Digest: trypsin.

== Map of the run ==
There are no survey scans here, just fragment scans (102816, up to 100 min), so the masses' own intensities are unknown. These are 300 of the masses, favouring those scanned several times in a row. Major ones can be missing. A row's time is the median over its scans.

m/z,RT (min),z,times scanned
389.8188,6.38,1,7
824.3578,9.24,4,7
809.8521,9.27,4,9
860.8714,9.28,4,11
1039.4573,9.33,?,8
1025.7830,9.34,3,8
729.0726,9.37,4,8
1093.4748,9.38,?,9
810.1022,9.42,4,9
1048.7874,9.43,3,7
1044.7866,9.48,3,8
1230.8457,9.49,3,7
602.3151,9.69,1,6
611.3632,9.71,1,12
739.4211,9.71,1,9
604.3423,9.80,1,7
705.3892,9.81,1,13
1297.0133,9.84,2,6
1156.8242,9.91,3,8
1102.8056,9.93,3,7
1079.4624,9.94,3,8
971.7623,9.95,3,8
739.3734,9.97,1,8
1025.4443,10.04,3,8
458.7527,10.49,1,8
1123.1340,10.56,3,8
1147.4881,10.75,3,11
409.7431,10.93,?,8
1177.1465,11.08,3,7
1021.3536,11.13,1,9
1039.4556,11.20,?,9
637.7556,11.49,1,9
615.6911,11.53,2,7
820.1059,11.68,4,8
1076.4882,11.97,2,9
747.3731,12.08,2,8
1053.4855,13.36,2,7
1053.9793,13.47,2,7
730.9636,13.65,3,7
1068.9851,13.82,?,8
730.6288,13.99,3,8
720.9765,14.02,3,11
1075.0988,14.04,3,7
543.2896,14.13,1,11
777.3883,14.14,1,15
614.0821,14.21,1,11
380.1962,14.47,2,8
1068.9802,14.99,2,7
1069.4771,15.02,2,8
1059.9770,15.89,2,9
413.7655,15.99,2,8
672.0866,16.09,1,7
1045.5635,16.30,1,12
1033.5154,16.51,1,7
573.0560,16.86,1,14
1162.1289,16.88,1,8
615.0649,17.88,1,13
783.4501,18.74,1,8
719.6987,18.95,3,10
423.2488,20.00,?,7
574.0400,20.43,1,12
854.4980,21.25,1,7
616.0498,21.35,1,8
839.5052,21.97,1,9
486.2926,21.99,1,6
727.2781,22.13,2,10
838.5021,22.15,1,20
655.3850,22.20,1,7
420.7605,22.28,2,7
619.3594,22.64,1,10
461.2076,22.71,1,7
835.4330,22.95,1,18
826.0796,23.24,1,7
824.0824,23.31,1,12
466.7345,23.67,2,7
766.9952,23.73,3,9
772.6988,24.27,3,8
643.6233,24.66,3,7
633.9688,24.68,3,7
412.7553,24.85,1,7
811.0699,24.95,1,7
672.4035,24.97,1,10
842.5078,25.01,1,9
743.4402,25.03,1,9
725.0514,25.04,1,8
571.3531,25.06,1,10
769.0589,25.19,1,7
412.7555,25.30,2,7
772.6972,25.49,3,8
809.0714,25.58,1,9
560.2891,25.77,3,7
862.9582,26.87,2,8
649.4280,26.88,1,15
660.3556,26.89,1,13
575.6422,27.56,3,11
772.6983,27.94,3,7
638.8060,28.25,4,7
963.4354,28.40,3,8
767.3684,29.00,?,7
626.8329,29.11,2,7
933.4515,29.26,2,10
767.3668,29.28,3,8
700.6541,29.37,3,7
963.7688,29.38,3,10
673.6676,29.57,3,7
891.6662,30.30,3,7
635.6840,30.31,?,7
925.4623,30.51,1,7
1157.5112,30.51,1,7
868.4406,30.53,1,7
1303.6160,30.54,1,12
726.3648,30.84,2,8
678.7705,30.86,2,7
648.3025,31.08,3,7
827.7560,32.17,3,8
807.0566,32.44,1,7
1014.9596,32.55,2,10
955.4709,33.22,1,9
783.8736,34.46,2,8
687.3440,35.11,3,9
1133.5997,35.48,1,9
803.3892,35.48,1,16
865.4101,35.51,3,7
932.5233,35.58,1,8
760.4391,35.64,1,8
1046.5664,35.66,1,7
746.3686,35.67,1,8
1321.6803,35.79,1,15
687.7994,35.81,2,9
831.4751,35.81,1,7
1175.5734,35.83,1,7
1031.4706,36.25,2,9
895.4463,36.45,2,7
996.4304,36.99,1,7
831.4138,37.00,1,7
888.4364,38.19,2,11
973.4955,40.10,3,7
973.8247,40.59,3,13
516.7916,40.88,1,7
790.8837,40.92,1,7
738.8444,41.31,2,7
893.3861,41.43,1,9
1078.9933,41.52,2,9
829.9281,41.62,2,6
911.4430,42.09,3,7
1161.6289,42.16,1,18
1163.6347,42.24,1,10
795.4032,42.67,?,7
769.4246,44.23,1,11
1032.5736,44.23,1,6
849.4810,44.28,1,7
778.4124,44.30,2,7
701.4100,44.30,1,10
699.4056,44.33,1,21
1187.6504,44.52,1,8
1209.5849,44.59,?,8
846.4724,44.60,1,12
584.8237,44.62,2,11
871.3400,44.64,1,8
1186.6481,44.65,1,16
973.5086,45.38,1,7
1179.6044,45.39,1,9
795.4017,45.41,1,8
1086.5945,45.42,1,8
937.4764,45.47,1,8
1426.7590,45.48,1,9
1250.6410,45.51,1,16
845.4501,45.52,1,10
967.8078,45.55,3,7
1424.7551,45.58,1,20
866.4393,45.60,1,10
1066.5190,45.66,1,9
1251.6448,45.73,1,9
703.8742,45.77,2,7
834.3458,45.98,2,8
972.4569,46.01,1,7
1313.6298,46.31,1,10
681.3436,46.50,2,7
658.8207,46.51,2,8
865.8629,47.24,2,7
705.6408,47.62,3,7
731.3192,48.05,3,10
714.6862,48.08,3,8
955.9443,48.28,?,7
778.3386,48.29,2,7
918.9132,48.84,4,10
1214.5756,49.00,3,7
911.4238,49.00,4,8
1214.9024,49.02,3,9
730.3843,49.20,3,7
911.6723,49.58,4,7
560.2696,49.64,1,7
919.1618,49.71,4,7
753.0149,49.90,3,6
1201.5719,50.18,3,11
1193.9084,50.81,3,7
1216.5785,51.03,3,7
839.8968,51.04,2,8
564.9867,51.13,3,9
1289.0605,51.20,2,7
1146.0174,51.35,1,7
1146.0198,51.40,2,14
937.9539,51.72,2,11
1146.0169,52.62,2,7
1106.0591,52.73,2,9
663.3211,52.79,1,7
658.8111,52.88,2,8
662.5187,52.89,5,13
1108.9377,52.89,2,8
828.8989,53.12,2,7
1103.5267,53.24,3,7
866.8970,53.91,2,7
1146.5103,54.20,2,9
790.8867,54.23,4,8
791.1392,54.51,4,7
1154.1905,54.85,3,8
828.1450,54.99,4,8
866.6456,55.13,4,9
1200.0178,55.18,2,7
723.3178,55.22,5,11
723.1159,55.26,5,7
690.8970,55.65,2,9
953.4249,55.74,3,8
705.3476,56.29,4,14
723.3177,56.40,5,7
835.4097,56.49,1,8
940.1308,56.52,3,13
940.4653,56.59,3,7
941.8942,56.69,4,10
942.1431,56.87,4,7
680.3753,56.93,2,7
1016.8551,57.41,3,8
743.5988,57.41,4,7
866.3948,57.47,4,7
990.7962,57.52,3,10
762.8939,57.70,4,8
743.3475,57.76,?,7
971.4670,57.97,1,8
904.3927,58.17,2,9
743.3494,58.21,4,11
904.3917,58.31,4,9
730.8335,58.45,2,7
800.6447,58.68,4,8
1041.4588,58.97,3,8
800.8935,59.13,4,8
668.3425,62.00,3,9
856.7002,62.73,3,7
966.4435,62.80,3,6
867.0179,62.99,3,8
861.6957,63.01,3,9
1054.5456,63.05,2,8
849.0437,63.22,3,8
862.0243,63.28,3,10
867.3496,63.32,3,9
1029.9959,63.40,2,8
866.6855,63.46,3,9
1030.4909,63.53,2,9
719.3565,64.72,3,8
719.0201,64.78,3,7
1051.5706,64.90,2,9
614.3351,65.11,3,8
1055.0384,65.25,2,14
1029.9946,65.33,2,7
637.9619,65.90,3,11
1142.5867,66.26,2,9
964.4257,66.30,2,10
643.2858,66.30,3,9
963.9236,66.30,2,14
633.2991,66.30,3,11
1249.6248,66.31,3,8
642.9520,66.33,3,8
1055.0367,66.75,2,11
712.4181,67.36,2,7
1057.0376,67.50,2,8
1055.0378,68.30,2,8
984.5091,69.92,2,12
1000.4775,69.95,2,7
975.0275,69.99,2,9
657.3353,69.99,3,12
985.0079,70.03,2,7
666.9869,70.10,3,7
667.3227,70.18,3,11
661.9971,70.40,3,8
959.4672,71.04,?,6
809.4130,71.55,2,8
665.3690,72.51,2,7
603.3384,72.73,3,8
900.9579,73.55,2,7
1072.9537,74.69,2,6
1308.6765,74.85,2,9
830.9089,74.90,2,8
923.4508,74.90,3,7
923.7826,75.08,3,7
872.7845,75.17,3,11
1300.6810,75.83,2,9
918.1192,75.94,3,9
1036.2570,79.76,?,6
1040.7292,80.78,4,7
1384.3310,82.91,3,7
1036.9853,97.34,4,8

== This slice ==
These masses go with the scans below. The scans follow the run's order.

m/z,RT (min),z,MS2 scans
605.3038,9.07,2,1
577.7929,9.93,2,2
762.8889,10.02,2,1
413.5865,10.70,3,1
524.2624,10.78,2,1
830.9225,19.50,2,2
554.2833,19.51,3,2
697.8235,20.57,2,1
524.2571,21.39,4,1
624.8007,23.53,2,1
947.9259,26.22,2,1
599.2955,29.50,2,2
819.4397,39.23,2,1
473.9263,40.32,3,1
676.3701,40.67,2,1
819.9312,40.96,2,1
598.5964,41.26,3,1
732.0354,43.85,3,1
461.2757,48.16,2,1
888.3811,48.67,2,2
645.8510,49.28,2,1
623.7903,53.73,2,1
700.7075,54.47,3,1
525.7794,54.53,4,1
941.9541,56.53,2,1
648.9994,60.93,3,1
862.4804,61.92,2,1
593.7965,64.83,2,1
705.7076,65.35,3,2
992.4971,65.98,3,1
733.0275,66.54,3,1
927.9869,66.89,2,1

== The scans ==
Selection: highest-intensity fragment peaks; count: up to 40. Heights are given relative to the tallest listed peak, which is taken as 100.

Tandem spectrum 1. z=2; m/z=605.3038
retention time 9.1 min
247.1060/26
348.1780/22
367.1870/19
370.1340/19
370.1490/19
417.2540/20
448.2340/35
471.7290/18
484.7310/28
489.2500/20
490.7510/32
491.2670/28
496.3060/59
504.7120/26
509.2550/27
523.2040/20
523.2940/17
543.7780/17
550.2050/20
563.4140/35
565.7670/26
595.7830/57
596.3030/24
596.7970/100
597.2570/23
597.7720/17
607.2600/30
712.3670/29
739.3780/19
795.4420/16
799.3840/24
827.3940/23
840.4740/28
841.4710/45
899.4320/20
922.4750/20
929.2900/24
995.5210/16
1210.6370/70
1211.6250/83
Candidates:
1. DTH(ox)KSEIAHR, 0.40
2. none of these, 0.60
Fragment assignments:
* 348.1780 = y6-17^2+
* 370.1340 = b3
* 496.3060 = y4
* 596.3030 = prec-18^2+
* 596.7970 = prec-17^2+
* 712.3670 = y6
* 827.3940 = b7
* 840.4740 = y7

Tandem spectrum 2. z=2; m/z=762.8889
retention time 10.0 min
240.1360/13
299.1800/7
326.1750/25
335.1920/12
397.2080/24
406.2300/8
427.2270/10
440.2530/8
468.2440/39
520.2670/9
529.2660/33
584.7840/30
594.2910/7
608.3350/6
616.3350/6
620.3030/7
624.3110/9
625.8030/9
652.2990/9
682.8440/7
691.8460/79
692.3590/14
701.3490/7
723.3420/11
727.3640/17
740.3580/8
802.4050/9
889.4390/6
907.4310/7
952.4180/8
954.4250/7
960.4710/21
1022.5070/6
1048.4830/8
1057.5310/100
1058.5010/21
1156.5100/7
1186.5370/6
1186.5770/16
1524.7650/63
Candidates:
1. AAPVEPASTSHAATSK, 0.99
Fragment assignments:
* 240.1360 = b3
* 335.1920 = y3
* 397.2080 = int(APVE)
* 406.2300 = y4
* 440.2530 = a5
* 468.2440 = b5
* 520.2670 = y11-18^2+
* 529.2660 = y11^2+
* 584.7840 = y12-18^2+
* 682.8440 = y14-18^2+
* 691.8460 = y14^2+
* 701.3490 = y7
* 727.3640 = y15^2+
* 802.4050 = y8
* 889.4390 = y9
* 960.4710 = y10
* 1057.5310 = y11
* 1186.5770 = y12
* 1524.7650 = prec

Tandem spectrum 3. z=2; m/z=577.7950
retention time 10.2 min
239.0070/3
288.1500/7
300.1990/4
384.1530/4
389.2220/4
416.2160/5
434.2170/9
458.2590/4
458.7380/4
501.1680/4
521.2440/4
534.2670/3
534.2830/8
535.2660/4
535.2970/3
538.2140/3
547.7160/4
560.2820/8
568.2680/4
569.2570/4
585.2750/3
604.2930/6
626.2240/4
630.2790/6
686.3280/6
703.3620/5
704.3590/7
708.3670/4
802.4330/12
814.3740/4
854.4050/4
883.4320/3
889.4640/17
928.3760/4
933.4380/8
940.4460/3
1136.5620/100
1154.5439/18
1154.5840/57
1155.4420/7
Candidates:
1. QHSVVSTPDGK, 0.99
Fragment assignments:
* 416.2160 = y4
* 434.2170 = b4-18
* 534.2670 = b5-17
* 604.2930 = y6
* 686.3280 = y7-17
* 703.3620 = y7
* 802.4330 = y8
* 889.4640 = y9
* 933.4380 = b9-18
* 1154.5840 = prec

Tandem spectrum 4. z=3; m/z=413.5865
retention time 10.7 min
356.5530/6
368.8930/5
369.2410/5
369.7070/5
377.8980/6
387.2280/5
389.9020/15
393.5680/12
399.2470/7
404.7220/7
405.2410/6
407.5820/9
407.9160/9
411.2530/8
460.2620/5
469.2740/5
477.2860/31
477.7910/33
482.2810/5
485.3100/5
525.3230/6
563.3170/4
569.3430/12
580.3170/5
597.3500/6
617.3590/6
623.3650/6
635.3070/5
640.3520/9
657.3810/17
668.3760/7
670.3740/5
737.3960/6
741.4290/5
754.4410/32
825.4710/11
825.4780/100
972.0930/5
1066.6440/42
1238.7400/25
Candidates:
1. ATLKAPSAAPRR, 0.90
Fragment assignments:
* 389.9020 = y11^3+
* 404.7220 = y8-17^2+
* 407.5820 = prec-18^3+
* 407.9160 = prec-18^3+ isotope
* 477.2860 = y9^2+
* 477.7910 = y9^2+ isotope
* 482.2810 = y4-17
* 485.3100 = b5
* 640.3520 = y6-17
* 657.3810 = y6
* 754.4410 = y7
* 825.4710 = y8
* 1066.6440 = y10
* 1238.7400 = prec

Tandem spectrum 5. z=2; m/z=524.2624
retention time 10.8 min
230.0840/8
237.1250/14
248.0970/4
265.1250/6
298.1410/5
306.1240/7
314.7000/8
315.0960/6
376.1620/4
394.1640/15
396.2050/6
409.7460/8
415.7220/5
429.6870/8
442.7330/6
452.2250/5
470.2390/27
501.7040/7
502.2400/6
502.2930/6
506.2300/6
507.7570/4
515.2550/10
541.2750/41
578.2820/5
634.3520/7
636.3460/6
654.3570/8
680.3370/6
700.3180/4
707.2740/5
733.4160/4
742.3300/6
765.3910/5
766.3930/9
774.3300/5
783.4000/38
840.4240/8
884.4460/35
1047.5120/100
Candidates:
1. YTELAGEHK, 0.99
Fragment assignments:
* 237.1250 = a2
* 394.1640 = b3
* 442.7330 = y8^2+
* 452.2250 = y4-18
* 470.2390 = y4
* 515.2550 = prec-18^2+
* 541.2750 = y5
* 578.2820 = b5
* 636.3460 = y6-18
* 654.3570 = y6
* 765.3910 = y7-18
* 783.4000 = y7
* 884.4460 = y8
* 1047.5120 = prec

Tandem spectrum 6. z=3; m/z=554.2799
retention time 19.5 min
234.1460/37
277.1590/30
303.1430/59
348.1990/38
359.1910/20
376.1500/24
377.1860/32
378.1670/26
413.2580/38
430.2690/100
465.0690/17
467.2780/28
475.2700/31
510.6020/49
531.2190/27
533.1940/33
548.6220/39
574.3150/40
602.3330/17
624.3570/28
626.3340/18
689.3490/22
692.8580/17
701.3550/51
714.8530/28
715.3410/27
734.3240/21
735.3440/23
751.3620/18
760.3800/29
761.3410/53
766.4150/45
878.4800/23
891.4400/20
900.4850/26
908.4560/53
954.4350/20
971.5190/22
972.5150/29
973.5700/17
Candidates:
1. MKETAEAYLGHPVSK, 0.90
Fragment assignments:
* 234.1460 = y2
* 359.1910 = int(KET)
* 430.2690 = y4
* 510.6020 = y14^3+
* 624.3570 = y6
* 701.3550 = y13^2+
* 761.3410 = b7
* 900.4850 = y8
* 971.5190 = y9

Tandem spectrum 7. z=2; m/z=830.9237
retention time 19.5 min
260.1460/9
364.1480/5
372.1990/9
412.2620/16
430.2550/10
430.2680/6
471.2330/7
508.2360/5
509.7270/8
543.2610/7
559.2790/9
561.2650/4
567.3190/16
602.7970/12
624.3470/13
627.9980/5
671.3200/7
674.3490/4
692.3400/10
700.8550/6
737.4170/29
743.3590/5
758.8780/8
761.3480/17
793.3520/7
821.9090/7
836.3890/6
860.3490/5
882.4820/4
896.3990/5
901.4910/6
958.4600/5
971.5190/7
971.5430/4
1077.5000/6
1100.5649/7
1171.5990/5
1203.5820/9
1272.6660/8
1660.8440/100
The same neutral mass as scan 6, at another charge and at about the same time. The peaks in common include that scan's b7, y4, y6 and y9.
Candidates:
1. MKETAEAYLGHPVSK, 0.99
Fragment assignments:
* 260.1460 = b2
* 364.1480 = int(EAY)
* 412.2620 = y4-18
* 430.2680 = y4
* 471.2330 = int(YLGH)
* 543.2610 = b5-18
* 561.2650 = b5
* 567.3190 = y5
* 624.3470 = y6
* 692.3400 = y13-18^2+
* 737.4170 = y7
* 761.3480 = b7
* 821.9090 = prec-18^2+
* 882.4820 = y8-18
* 971.5190 = y9
* 1077.5000 = b10-17
* 1100.5649 = y10
* 1171.5990 = y11
* 1272.6660 = y12

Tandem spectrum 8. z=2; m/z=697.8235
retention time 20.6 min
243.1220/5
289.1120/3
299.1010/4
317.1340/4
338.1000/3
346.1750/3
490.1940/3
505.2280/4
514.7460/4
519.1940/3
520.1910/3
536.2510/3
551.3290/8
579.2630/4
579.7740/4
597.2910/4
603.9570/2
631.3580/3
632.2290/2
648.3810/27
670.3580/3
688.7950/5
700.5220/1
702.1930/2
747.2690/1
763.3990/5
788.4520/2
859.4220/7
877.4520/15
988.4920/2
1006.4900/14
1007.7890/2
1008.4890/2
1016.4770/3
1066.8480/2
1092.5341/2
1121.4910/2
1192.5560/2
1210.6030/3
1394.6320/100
Candidates:
1. SDWENDPTFKR, 0.99
Fragment assignments:
* 346.1750 = int(PTF)
* 551.3290 = y4
* 631.3580 = y5-17
* 632.2290 = b5
* 648.3810 = y5
* 763.3990 = y6
* 877.4520 = y7
* 988.4920 = y8-18
* 1006.4900 = y8
* 1192.5560 = y9
* 1394.6320 = prec

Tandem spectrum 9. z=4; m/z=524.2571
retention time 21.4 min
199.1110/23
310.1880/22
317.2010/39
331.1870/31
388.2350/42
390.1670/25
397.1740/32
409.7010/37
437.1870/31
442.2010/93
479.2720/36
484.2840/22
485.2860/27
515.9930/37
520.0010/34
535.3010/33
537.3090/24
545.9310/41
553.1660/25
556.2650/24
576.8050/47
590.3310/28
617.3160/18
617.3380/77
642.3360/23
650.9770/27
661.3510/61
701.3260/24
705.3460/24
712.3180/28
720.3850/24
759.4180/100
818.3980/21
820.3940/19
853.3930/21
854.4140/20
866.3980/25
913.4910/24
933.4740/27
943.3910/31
Candidates:
1. KSENPEEEGHTALHFAAAR, 0.90
Fragment assignments:
* 199.1110 = b2-17
* 388.2350 = y4
* 437.1870 = b12^3+
* 442.2010 = b4-17
* 479.2720 = y9^2+
* 520.0010 = prec-17^4+
* 535.3010 = y5
* 545.9310 = y15^3+
* 556.2650 = b5
* 705.3460 = y13^2+
* 818.3980 = y15^2+
* 866.3980 = y16-18^2+
* 943.3910 = b8

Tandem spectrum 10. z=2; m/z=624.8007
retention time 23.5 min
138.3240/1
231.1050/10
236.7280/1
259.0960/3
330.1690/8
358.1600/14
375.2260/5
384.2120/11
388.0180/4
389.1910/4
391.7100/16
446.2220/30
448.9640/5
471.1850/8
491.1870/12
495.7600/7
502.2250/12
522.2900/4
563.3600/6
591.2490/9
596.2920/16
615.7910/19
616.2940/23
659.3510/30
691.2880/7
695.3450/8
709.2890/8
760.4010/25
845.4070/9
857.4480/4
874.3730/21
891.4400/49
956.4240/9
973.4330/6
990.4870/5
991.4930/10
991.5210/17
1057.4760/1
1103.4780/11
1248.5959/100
Candidates:
1. EEVMTHFVEK, 0.99
Fragment assignments:
* 259.0960 = b2
* 330.1690 = a3
* 358.1600 = b3
* 375.2260 = y3
* 446.2220 = y7^2+
* 471.1850 = b4-18
* 495.7600 = y8^2+
* 522.2900 = y4
* 615.7910 = prec-18^2+
* 616.2940 = prec-17^2+
* 659.3510 = y5
* 709.2890 = b6-18
* 760.4010 = y6
* 874.3730 = b7
* 891.4400 = y7
* 973.4330 = b8
* 1248.5959 = prec

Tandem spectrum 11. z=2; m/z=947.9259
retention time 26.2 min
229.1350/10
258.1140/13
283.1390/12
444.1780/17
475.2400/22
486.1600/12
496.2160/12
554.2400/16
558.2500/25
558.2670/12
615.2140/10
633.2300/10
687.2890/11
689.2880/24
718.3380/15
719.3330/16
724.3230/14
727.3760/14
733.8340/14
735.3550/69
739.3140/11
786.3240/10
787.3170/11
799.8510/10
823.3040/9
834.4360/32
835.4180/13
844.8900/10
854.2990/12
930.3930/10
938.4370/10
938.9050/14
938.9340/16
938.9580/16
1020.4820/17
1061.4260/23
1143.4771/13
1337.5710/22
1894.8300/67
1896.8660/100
Candidates:
1. ATQEQMDAADVPYHYR, 0.90
Fragment assignments:
* 283.1390 = b3-18
* 475.2400 = y3
* 558.2500 = b5
* 689.2880 = b6
* 718.3380 = y5-17
* 724.3230 = y12-18^2+
* 735.3550 = y5
* 786.3240 = b7-18
* 834.4360 = y6
* 938.9050 = prec-18^2+
* 1020.4820 = y8
* 1061.4260 = b10
* 1143.4771 = b11-17
* 1337.5710 = y11
* 1894.8300 = prec

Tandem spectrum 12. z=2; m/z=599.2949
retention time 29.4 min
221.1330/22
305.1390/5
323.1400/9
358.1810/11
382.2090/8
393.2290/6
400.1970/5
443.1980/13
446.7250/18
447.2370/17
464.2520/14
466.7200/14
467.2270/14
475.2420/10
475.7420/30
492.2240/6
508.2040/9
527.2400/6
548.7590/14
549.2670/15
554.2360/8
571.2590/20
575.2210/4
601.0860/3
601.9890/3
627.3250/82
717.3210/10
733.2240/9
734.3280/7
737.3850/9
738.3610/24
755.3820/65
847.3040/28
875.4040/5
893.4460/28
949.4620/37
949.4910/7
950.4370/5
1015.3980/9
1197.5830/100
Candidates:
1. TFGHQYAFAR, 0.99
Fragment assignments:
* 393.2290 = y3
* 443.1980 = b4
* 446.7250 = y7^2+
* 447.2370 = y4-17
* 466.7200 = y8-17^2+
* 475.2420 = y8^2+
* 548.7590 = y9^2+
* 554.2360 = b5-17
* 571.2590 = b5
* 627.3250 = y5
* 734.3280 = b6
* 738.3610 = y6-17
* 755.3820 = y6
* 875.4040 = y7-17
* 949.4620 = y8
* 1197.5830 = prec

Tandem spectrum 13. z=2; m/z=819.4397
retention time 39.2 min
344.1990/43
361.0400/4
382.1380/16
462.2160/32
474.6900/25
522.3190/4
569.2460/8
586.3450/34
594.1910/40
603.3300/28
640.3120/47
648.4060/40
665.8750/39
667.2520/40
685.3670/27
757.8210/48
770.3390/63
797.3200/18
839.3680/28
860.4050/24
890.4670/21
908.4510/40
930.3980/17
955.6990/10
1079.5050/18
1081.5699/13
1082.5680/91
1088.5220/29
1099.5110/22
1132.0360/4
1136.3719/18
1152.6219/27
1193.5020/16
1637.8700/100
Candidates:
1. MVLAAAGAVNHDELVK, 0.90
Fragment assignments:
* 344.1990 = b3
* 603.3300 = y5
* 640.3120 = b13^2+
* 685.3670 = b8
* 1081.5699 = y10
* 1152.6219 = y11
* 1637.8700 = prec

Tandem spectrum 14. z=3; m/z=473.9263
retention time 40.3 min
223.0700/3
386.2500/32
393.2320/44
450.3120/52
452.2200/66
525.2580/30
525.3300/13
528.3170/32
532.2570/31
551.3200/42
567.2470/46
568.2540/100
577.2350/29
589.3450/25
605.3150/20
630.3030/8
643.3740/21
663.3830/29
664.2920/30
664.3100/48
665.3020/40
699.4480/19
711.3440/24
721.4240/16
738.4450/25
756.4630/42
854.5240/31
Candidates:
1. KSGILSGLPDGYGR, 0.90
Fragment assignments:
* 452.2200 = y4
* 567.2470 = y5
* 643.3740 = b7
* 664.3100 = y6
* 738.4450 = b8-18
* 756.4630 = b8

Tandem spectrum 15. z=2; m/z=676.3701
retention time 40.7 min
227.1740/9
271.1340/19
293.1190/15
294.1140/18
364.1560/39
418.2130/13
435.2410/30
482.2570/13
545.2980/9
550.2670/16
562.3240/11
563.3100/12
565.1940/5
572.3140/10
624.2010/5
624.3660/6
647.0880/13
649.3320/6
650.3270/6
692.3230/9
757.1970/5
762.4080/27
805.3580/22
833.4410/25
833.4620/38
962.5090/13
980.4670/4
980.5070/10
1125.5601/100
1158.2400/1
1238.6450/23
Candidates:
1. LLYEALVDC(cam)KK, 0.99
Fragment assignments:
* 227.1740 = b2
* 418.2130 = y3-17
* 435.2410 = y3
* 550.2670 = y4
* 572.3140 = b5-18
* 649.3320 = y5
* 762.4080 = y6
* 833.4620 = y7
* 962.5090 = y8
* 1125.5601 = y9
* 1238.6450 = y10

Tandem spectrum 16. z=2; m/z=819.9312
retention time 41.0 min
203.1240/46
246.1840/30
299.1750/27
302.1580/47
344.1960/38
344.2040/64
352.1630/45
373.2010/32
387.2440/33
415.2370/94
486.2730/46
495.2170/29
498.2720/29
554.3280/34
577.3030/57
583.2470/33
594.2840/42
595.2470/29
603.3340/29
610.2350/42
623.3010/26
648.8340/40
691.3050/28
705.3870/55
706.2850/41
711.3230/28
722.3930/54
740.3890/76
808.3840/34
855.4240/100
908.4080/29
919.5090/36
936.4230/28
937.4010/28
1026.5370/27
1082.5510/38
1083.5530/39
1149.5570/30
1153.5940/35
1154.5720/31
Compared with scan 13, the neutral mass is about 0.98 Da heavier. Recurring here: that scan's b3 and y5. Moved by the same mass: scan 13's y10 to 1082.5510, y11 to 1153.5940.
Candidates:
1. MVLAAAGAVN(deam)HDELVK, 0.98
Fragment assignments:
* 203.1240 = a2
* 246.1840 = y2
* 299.1750 = int(AGAV)
* 344.2040 = b3
* 352.1630 = int(VN(deam)H)
* 387.2440 = a4
* 415.2370 = b4
* 486.2730 = b5
* 577.3030 = y11^2+
* 603.3340 = y5
* 722.3930 = y6-18
* 740.3890 = y6
* 855.4240 = y7
* 1082.5510 = y10
* 1083.5530 = y10 isotope
* 1153.5940 = y11

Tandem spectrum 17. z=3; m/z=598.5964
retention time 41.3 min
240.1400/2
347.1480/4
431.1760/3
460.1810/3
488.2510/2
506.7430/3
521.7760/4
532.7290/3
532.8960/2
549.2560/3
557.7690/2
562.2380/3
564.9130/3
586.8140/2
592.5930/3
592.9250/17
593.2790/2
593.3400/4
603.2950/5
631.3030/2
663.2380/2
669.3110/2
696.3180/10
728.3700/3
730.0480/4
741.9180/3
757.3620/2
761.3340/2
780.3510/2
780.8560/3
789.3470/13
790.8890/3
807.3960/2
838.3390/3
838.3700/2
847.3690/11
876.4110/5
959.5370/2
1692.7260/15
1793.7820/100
Candidates:
1. TN(deam)GEMFTHTFSETYK, 0.65
2. none of these, 0.35
Fragment assignments:
* 460.1810 = b8^2+
* 506.7430 = y8^2+
* 564.9130 = y14^3+
* 592.5930 = prec-18^3+
* 592.9250 = prec-17^3+
* 663.2380 = b6-18
* 696.3180 = y11^2+
* 780.3510 = y13-18^2+
* 780.8560 = y13-18^2+ isotope
* 789.3470 = y13^2+
* 838.3390 = y14-17^2+
* 1692.7260 = y14

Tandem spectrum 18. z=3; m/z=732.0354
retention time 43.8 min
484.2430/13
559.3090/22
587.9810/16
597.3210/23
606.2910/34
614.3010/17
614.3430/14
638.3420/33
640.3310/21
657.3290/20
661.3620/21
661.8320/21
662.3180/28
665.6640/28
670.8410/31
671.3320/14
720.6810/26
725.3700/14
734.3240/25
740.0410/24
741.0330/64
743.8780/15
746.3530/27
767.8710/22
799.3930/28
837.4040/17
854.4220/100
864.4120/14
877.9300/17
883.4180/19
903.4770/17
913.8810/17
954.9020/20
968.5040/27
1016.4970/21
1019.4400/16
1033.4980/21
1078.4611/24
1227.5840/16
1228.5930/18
Candidates:
1. SKELTTEID(-h2o)NNIEQISSYK, 0.25
2. SKELTT(-h2o)EIDNNIEQISSYK, 0.05
3. SKELTTE(-h2o)IDNNIEQISSYK, 0.05
4. none of these, 0.65
The peaks do not settle the modification site.
Fragment assignments (best match):
* 484.2430 = y4
* 559.3090 = b5
* 597.3210 = y5
* 614.3010 = b11^2+
* 661.8320 = b12-18^2+
* 662.3180 = b12-17^2+
* 670.8410 = b12^2+
* 725.3700 = y6
* 767.8710 = y13^2+
* 799.3930 = b14^2+
* 837.4040 = y7-17
* 854.4220 = y7
* 1227.5840 = b11
* 1228.5930 = b11 isotope

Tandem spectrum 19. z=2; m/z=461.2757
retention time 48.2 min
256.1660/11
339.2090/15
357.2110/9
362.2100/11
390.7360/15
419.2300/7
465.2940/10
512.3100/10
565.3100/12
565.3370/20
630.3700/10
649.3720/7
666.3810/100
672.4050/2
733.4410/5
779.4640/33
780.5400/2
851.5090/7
Candidates:
1. AALTYVKR, 0.85
2. none of these, 0.15
Fragment assignments:
* 256.1660 = b3
* 357.2110 = b4
* 565.3370 = y4
* 666.3810 = y5
* 779.4640 = y6

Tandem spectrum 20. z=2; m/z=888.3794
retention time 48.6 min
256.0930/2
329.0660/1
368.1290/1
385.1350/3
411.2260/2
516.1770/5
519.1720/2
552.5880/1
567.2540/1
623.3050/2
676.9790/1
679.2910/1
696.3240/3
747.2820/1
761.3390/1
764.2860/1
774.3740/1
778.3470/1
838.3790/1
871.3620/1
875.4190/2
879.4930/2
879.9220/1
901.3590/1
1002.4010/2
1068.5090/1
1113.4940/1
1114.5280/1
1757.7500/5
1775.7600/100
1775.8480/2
Candidates:
1. TN(-nh3)GEMFTHTFSETYK, 0.70
2. none of these, 0.30
Fragment assignments:
* 256.0930 = b3
* 385.1350 = b4
* 411.2260 = y3
* 516.1770 = b5
* 696.3240 = y11^2+
* 764.2860 = b7
* 774.3740 = y6
* 875.4190 = y7
* 901.3590 = b8
* 1002.4010 = b9
* 1775.7600 = prec

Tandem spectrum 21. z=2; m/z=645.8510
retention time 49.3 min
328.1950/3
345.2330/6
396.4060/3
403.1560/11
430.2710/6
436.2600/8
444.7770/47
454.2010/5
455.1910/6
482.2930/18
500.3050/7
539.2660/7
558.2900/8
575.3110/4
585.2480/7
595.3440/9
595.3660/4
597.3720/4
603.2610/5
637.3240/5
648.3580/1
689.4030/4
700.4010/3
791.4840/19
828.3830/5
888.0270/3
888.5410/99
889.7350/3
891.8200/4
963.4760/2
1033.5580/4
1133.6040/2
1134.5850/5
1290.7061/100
Candidates:
1. (pyro)-QYQPPVIHLGR, 0.90
Fragment assignments:
* 328.1950 = y3-17
* 403.1560 = b3
* 436.2600 = y8-17^2+
* 444.7770 = y8^2+
* 482.2930 = y4
* 595.3660 = y5
* 791.4840 = y7
* 888.5410 = y8

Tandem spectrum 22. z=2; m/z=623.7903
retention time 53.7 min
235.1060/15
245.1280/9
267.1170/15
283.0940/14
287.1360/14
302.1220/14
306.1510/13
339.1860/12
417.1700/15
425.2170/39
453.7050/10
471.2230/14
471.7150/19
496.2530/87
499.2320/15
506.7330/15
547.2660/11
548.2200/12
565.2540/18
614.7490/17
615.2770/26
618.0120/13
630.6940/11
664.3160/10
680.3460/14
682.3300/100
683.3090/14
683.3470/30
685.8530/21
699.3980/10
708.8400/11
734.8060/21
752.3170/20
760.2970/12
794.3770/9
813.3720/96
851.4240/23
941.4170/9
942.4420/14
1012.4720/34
Candidates:
1. SFAQMWASYR, 0.99
Fragment assignments:
* 235.1060 = b2
* 417.1700 = b4-17
* 425.2170 = y3
* 471.2230 = y7^2+
* 496.2530 = y4
* 506.7330 = y8^2+
* 548.2200 = b5-17
* 565.2540 = b5
* 615.2770 = prec-17^2+
* 664.3160 = y5-18
* 682.3300 = y5
* 813.3720 = y6
* 941.4170 = y7
* 1012.4720 = y8

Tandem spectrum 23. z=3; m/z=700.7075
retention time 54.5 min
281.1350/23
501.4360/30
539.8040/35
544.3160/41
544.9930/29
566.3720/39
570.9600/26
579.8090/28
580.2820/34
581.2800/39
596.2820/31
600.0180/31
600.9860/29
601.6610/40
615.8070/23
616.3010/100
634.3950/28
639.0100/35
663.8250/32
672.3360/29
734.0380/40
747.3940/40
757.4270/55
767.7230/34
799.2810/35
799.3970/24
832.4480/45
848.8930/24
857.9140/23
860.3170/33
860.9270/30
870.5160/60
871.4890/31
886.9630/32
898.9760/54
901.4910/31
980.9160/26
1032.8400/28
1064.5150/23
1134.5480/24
Candidates:
1. DALHGLSDVNHALGGVQAGLR, 0.90
Fragment assignments:
* 539.8040 = y11^2+
* 544.3160 = y5
* 580.2820 = b11^2+
* 600.9860 = y18^3+
* 615.8070 = b12^2+
* 663.8250 = b13-17^2+
* 672.3360 = b13^2+
* 747.3940 = y15^2+
* 757.4270 = y8
* 832.4480 = y17^2+
* 870.5160 = y9

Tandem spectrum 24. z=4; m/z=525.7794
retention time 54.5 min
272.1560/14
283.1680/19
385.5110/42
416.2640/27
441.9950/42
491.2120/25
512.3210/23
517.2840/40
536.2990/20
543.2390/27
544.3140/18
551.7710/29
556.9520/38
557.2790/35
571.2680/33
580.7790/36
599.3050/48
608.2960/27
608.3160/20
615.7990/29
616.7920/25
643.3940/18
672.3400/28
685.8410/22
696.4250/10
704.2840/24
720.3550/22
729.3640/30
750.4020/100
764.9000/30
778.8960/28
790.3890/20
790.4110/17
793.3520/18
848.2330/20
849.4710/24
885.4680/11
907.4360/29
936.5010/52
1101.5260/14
Same neutral mass as scan 23, in a different charge state and at about the same time. The peaks in common include scan 23's b12^2+, b13^2+ and y5.
Candidates:
1. DALHGLSDVNHALGGVQAGLR, 0.90
Fragment assignments:
* 416.2640 = y4
* 536.2990 = y16^3+
* 544.3140 = y5
* 571.2680 = b11-18^2+
* 615.7990 = b12^2+
* 643.3940 = y6
* 672.3400 = b13^2+
* 720.3550 = b15-18^2+
* 729.3640 = b15^2+
* 778.8960 = b16^2+

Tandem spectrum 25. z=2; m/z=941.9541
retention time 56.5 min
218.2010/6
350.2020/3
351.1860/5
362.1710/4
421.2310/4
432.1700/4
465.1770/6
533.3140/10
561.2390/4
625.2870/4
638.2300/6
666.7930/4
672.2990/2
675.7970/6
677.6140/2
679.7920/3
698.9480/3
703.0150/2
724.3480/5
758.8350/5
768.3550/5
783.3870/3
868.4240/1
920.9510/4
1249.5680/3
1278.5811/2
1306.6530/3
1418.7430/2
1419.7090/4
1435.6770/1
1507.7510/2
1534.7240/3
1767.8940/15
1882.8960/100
Candidates:
1. DWYLQREEETLAMAK, 0.90
Fragment assignments:
* 465.1770 = b3
* 533.3140 = y5
* 625.2870 = b9^2+
* 666.7930 = b10-18^2+
* 675.7970 = b10^2+
* 1249.5680 = b9
* 1418.7430 = y12
* 1534.7240 = b12
* 1767.8940 = y14

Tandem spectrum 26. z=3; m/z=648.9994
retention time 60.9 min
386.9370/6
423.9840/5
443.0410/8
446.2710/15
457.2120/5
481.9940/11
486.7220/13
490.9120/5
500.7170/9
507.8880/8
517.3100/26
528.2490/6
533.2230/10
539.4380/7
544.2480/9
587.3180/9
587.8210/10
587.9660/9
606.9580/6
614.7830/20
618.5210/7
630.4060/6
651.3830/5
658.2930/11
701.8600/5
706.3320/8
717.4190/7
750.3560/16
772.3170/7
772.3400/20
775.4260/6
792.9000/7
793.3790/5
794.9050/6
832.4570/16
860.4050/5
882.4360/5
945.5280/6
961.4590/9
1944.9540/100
Candidates:
1. (pyro)-QHLDSHAPMLDSLATGLR, 0.90
Fragment assignments:
* 446.2710 = y4
* 457.2120 = int(PMLD)
* 500.7170 = b9^2+
* 517.3100 = y5
* 544.2480 = int(PMLDS)
* 587.3180 = y11^2+
* 587.8210 = y11^2+ isotope
* 614.7830 = b11^2+
* 658.2930 = b12^2+
* 706.3320 = b13-17^2+
* 717.4190 = y7
* 750.3560 = b14^2+
* 772.3400 = b7
* 832.4570 = y8
* 945.5280 = y9
* 1944.9540 = prec

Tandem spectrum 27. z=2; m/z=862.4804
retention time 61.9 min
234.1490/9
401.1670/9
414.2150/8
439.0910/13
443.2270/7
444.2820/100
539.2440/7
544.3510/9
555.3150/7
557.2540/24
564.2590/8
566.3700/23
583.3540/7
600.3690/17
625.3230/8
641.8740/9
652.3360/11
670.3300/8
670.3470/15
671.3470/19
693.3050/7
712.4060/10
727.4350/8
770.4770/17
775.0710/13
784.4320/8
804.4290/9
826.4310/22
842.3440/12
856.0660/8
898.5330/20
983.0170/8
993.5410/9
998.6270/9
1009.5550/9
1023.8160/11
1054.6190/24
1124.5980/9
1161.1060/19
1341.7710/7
Candidates:
1. VGDLGDLGVQAVGVPISK, 0.99
Fragment assignments:
* 234.1490 = y2
* 401.1670 = int(DLGD)
* 444.2820 = y4
* 539.2440 = b6-18
* 557.2540 = b6
* 583.3540 = y6-17
* 600.3690 = y6
* 641.8740 = y13^2+
* 652.3360 = b7-18
* 670.3470 = b7
* 770.4770 = y8
* 784.4320 = y16^2+
* 804.4290 = y17-17^2+
* 826.4310 = b9
* 898.5330 = y9
* 1054.6190 = y11
* 1124.5980 = b12

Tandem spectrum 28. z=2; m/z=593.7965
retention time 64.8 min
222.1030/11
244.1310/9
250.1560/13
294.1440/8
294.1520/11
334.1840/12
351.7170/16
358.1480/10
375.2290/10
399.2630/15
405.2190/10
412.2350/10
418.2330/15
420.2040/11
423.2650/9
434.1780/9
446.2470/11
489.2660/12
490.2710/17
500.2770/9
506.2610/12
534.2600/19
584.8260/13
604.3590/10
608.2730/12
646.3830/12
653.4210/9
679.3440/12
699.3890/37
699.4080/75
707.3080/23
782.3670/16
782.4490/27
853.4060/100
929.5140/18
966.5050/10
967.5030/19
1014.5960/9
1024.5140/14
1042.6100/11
Candidates:
1. YGIAEFMDIK, 0.99
Fragment assignments:
* 334.1840 = b3
* 375.2290 = y3
* 405.2190 = b4
* 506.2610 = y4
* 534.2600 = b5
* 782.3670 = y6
* 853.4060 = y7
* 966.5050 = y8

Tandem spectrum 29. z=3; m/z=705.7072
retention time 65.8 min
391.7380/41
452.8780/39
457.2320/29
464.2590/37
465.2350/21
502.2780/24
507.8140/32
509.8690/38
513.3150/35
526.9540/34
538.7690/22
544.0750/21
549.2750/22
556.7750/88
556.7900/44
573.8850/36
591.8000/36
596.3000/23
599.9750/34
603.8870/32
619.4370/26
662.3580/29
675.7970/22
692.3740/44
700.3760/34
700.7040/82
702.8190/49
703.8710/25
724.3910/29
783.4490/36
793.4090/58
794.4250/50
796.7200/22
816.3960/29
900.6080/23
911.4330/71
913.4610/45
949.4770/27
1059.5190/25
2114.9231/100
Candidates:
1. AEN(deam)GKLVIN(deam)GNPITIFQER, 0.35
2. none of these, 0.65
Fragment assignments:
* 502.2780 = y8^2+
* 556.7900 = b11^2+
* 596.3000 = b6-18
* 692.3740 = y5
* 703.8710 = b14-17^2+
* 793.4090 = y6

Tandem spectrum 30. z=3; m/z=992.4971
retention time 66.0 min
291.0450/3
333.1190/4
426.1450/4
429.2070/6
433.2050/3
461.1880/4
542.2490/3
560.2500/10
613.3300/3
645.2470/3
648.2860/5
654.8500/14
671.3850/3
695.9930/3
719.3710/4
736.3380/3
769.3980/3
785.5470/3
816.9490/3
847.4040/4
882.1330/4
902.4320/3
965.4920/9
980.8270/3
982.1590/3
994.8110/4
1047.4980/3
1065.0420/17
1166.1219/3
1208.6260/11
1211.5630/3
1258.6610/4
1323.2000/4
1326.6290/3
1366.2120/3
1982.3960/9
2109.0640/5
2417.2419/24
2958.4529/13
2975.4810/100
Candidates:
1. MNSQVSSLSLYDIAGTPGVAADVSHINTK, 0.90
Fragment assignments:
* 333.1190 = b3
* 429.2070 = int(NSQV)
* 461.1880 = b4
* 542.2490 = b5-18
* 560.2500 = b5
* 654.8500 = y13^2+
* 769.3980 = y16^2+
* 816.9490 = y17-18^2+
* 847.4040 = b8
* 1047.4980 = b10
* 1065.0420 = y21^2+
* 1208.6260 = y24^2+
* 2975.4810 = prec

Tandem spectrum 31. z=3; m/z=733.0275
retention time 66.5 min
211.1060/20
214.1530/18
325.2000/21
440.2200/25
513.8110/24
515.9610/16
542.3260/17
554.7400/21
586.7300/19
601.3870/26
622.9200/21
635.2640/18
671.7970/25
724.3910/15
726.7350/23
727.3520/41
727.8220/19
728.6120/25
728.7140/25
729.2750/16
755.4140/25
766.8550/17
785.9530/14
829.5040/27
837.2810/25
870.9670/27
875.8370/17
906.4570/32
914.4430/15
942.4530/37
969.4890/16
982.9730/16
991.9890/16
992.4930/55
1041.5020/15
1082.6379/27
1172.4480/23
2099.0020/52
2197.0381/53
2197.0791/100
Candidates:
1. VDVGMSHGC(cam)GDGPVEVLEVLK, 0.90
Fragment assignments:
* 586.7300 = b12^2+
* 601.3870 = y5
* 635.2640 = b13^2+
* 727.3520 = prec-17^3+
* 829.5040 = y7
* 942.4530 = y18^2+
* 982.9730 = y19-18^2+
* 991.9890 = y19^2+
* 1082.6379 = y10
* 1172.4480 = b12
* 2197.0791 = prec

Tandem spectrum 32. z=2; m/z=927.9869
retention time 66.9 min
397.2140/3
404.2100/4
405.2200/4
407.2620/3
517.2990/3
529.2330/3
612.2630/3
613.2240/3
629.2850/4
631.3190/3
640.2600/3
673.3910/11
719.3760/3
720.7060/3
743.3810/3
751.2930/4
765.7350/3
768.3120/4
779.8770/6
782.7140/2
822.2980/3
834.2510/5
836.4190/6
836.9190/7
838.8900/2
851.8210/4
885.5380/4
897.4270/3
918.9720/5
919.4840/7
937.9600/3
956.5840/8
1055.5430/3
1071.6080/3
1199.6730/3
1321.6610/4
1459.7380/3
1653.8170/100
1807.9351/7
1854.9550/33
Candidates:
1. QEGDNIQNAVLGVIAEGK, 0.90
Fragment assignments:
* 404.2100 = y4
* 517.2990 = y5
* 640.2600 = b6-17
* 673.3910 = y7
* 768.3120 = b7-17
* 885.5380 = y9
* 918.9720 = prec-18^2+
* 919.4840 = prec-17^2+
* 956.5840 = y10
* 1321.6610 = b13-17
* 1854.9550 = prec

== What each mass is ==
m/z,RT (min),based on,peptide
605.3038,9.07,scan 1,DTH(ox)KSEIAHR (only a guess)
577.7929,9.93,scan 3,QHSVVSTPDGK
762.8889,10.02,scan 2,AAPVEPASTSHAATSK
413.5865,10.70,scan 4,ATLKAPSAAPRR
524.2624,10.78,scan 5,YTELAGEHK
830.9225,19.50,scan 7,MKETAEAYLGHPVSK
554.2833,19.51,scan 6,MKETAEAYLGHPVSK
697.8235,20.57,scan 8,SDWENDPTFKR
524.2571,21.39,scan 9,KSENPEEEGHTALHFAAAR
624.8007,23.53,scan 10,EEVMTHFVEK
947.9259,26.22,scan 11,ATQEQMDAADVPYHYR
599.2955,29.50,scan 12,TFGHQYAFAR
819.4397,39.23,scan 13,MVLAAAGAVNHDELVK
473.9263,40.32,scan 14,KSGILSGLPDGYGR
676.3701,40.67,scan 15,LLYEALVDC(cam)KK
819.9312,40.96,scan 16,MVLAAAGAVN(deam)HDELVK
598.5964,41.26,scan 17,TN(deam)GEMFTHTFSETYK (uncertain)
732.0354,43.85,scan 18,SKELTTEID(-h2o)NNIEQISSYK (only a guess)
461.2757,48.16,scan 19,AALTYVKR
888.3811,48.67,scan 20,TN(-nh3)GEMFTHTFSETYK (uncertain)
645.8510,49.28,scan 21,(pyro)-QYQPPVIHLGR
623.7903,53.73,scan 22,SFAQMWASYR
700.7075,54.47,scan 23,DALHGLSDVNHALGGVQAGLR
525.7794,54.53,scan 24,DALHGLSDVNHALGGVQAGLR
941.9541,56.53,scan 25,DWYLQREEETLAMAK
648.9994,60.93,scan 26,(pyro)-QHLDSHAPMLDSLATGLR
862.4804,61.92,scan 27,VGDLGDLGVQAVGVPISK
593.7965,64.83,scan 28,YGIAEFMDIK
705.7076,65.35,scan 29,AEN(deam)GKLVIN(deam)GNPITIFQER (only a guess)
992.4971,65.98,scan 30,MNSQVSSLSLYDIAGTPGVAADVSHINTK
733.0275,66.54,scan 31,VDVGMSHGC(cam)GDGPVEVLEVLK
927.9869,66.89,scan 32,QEGDNIQNAVLGVIAEGK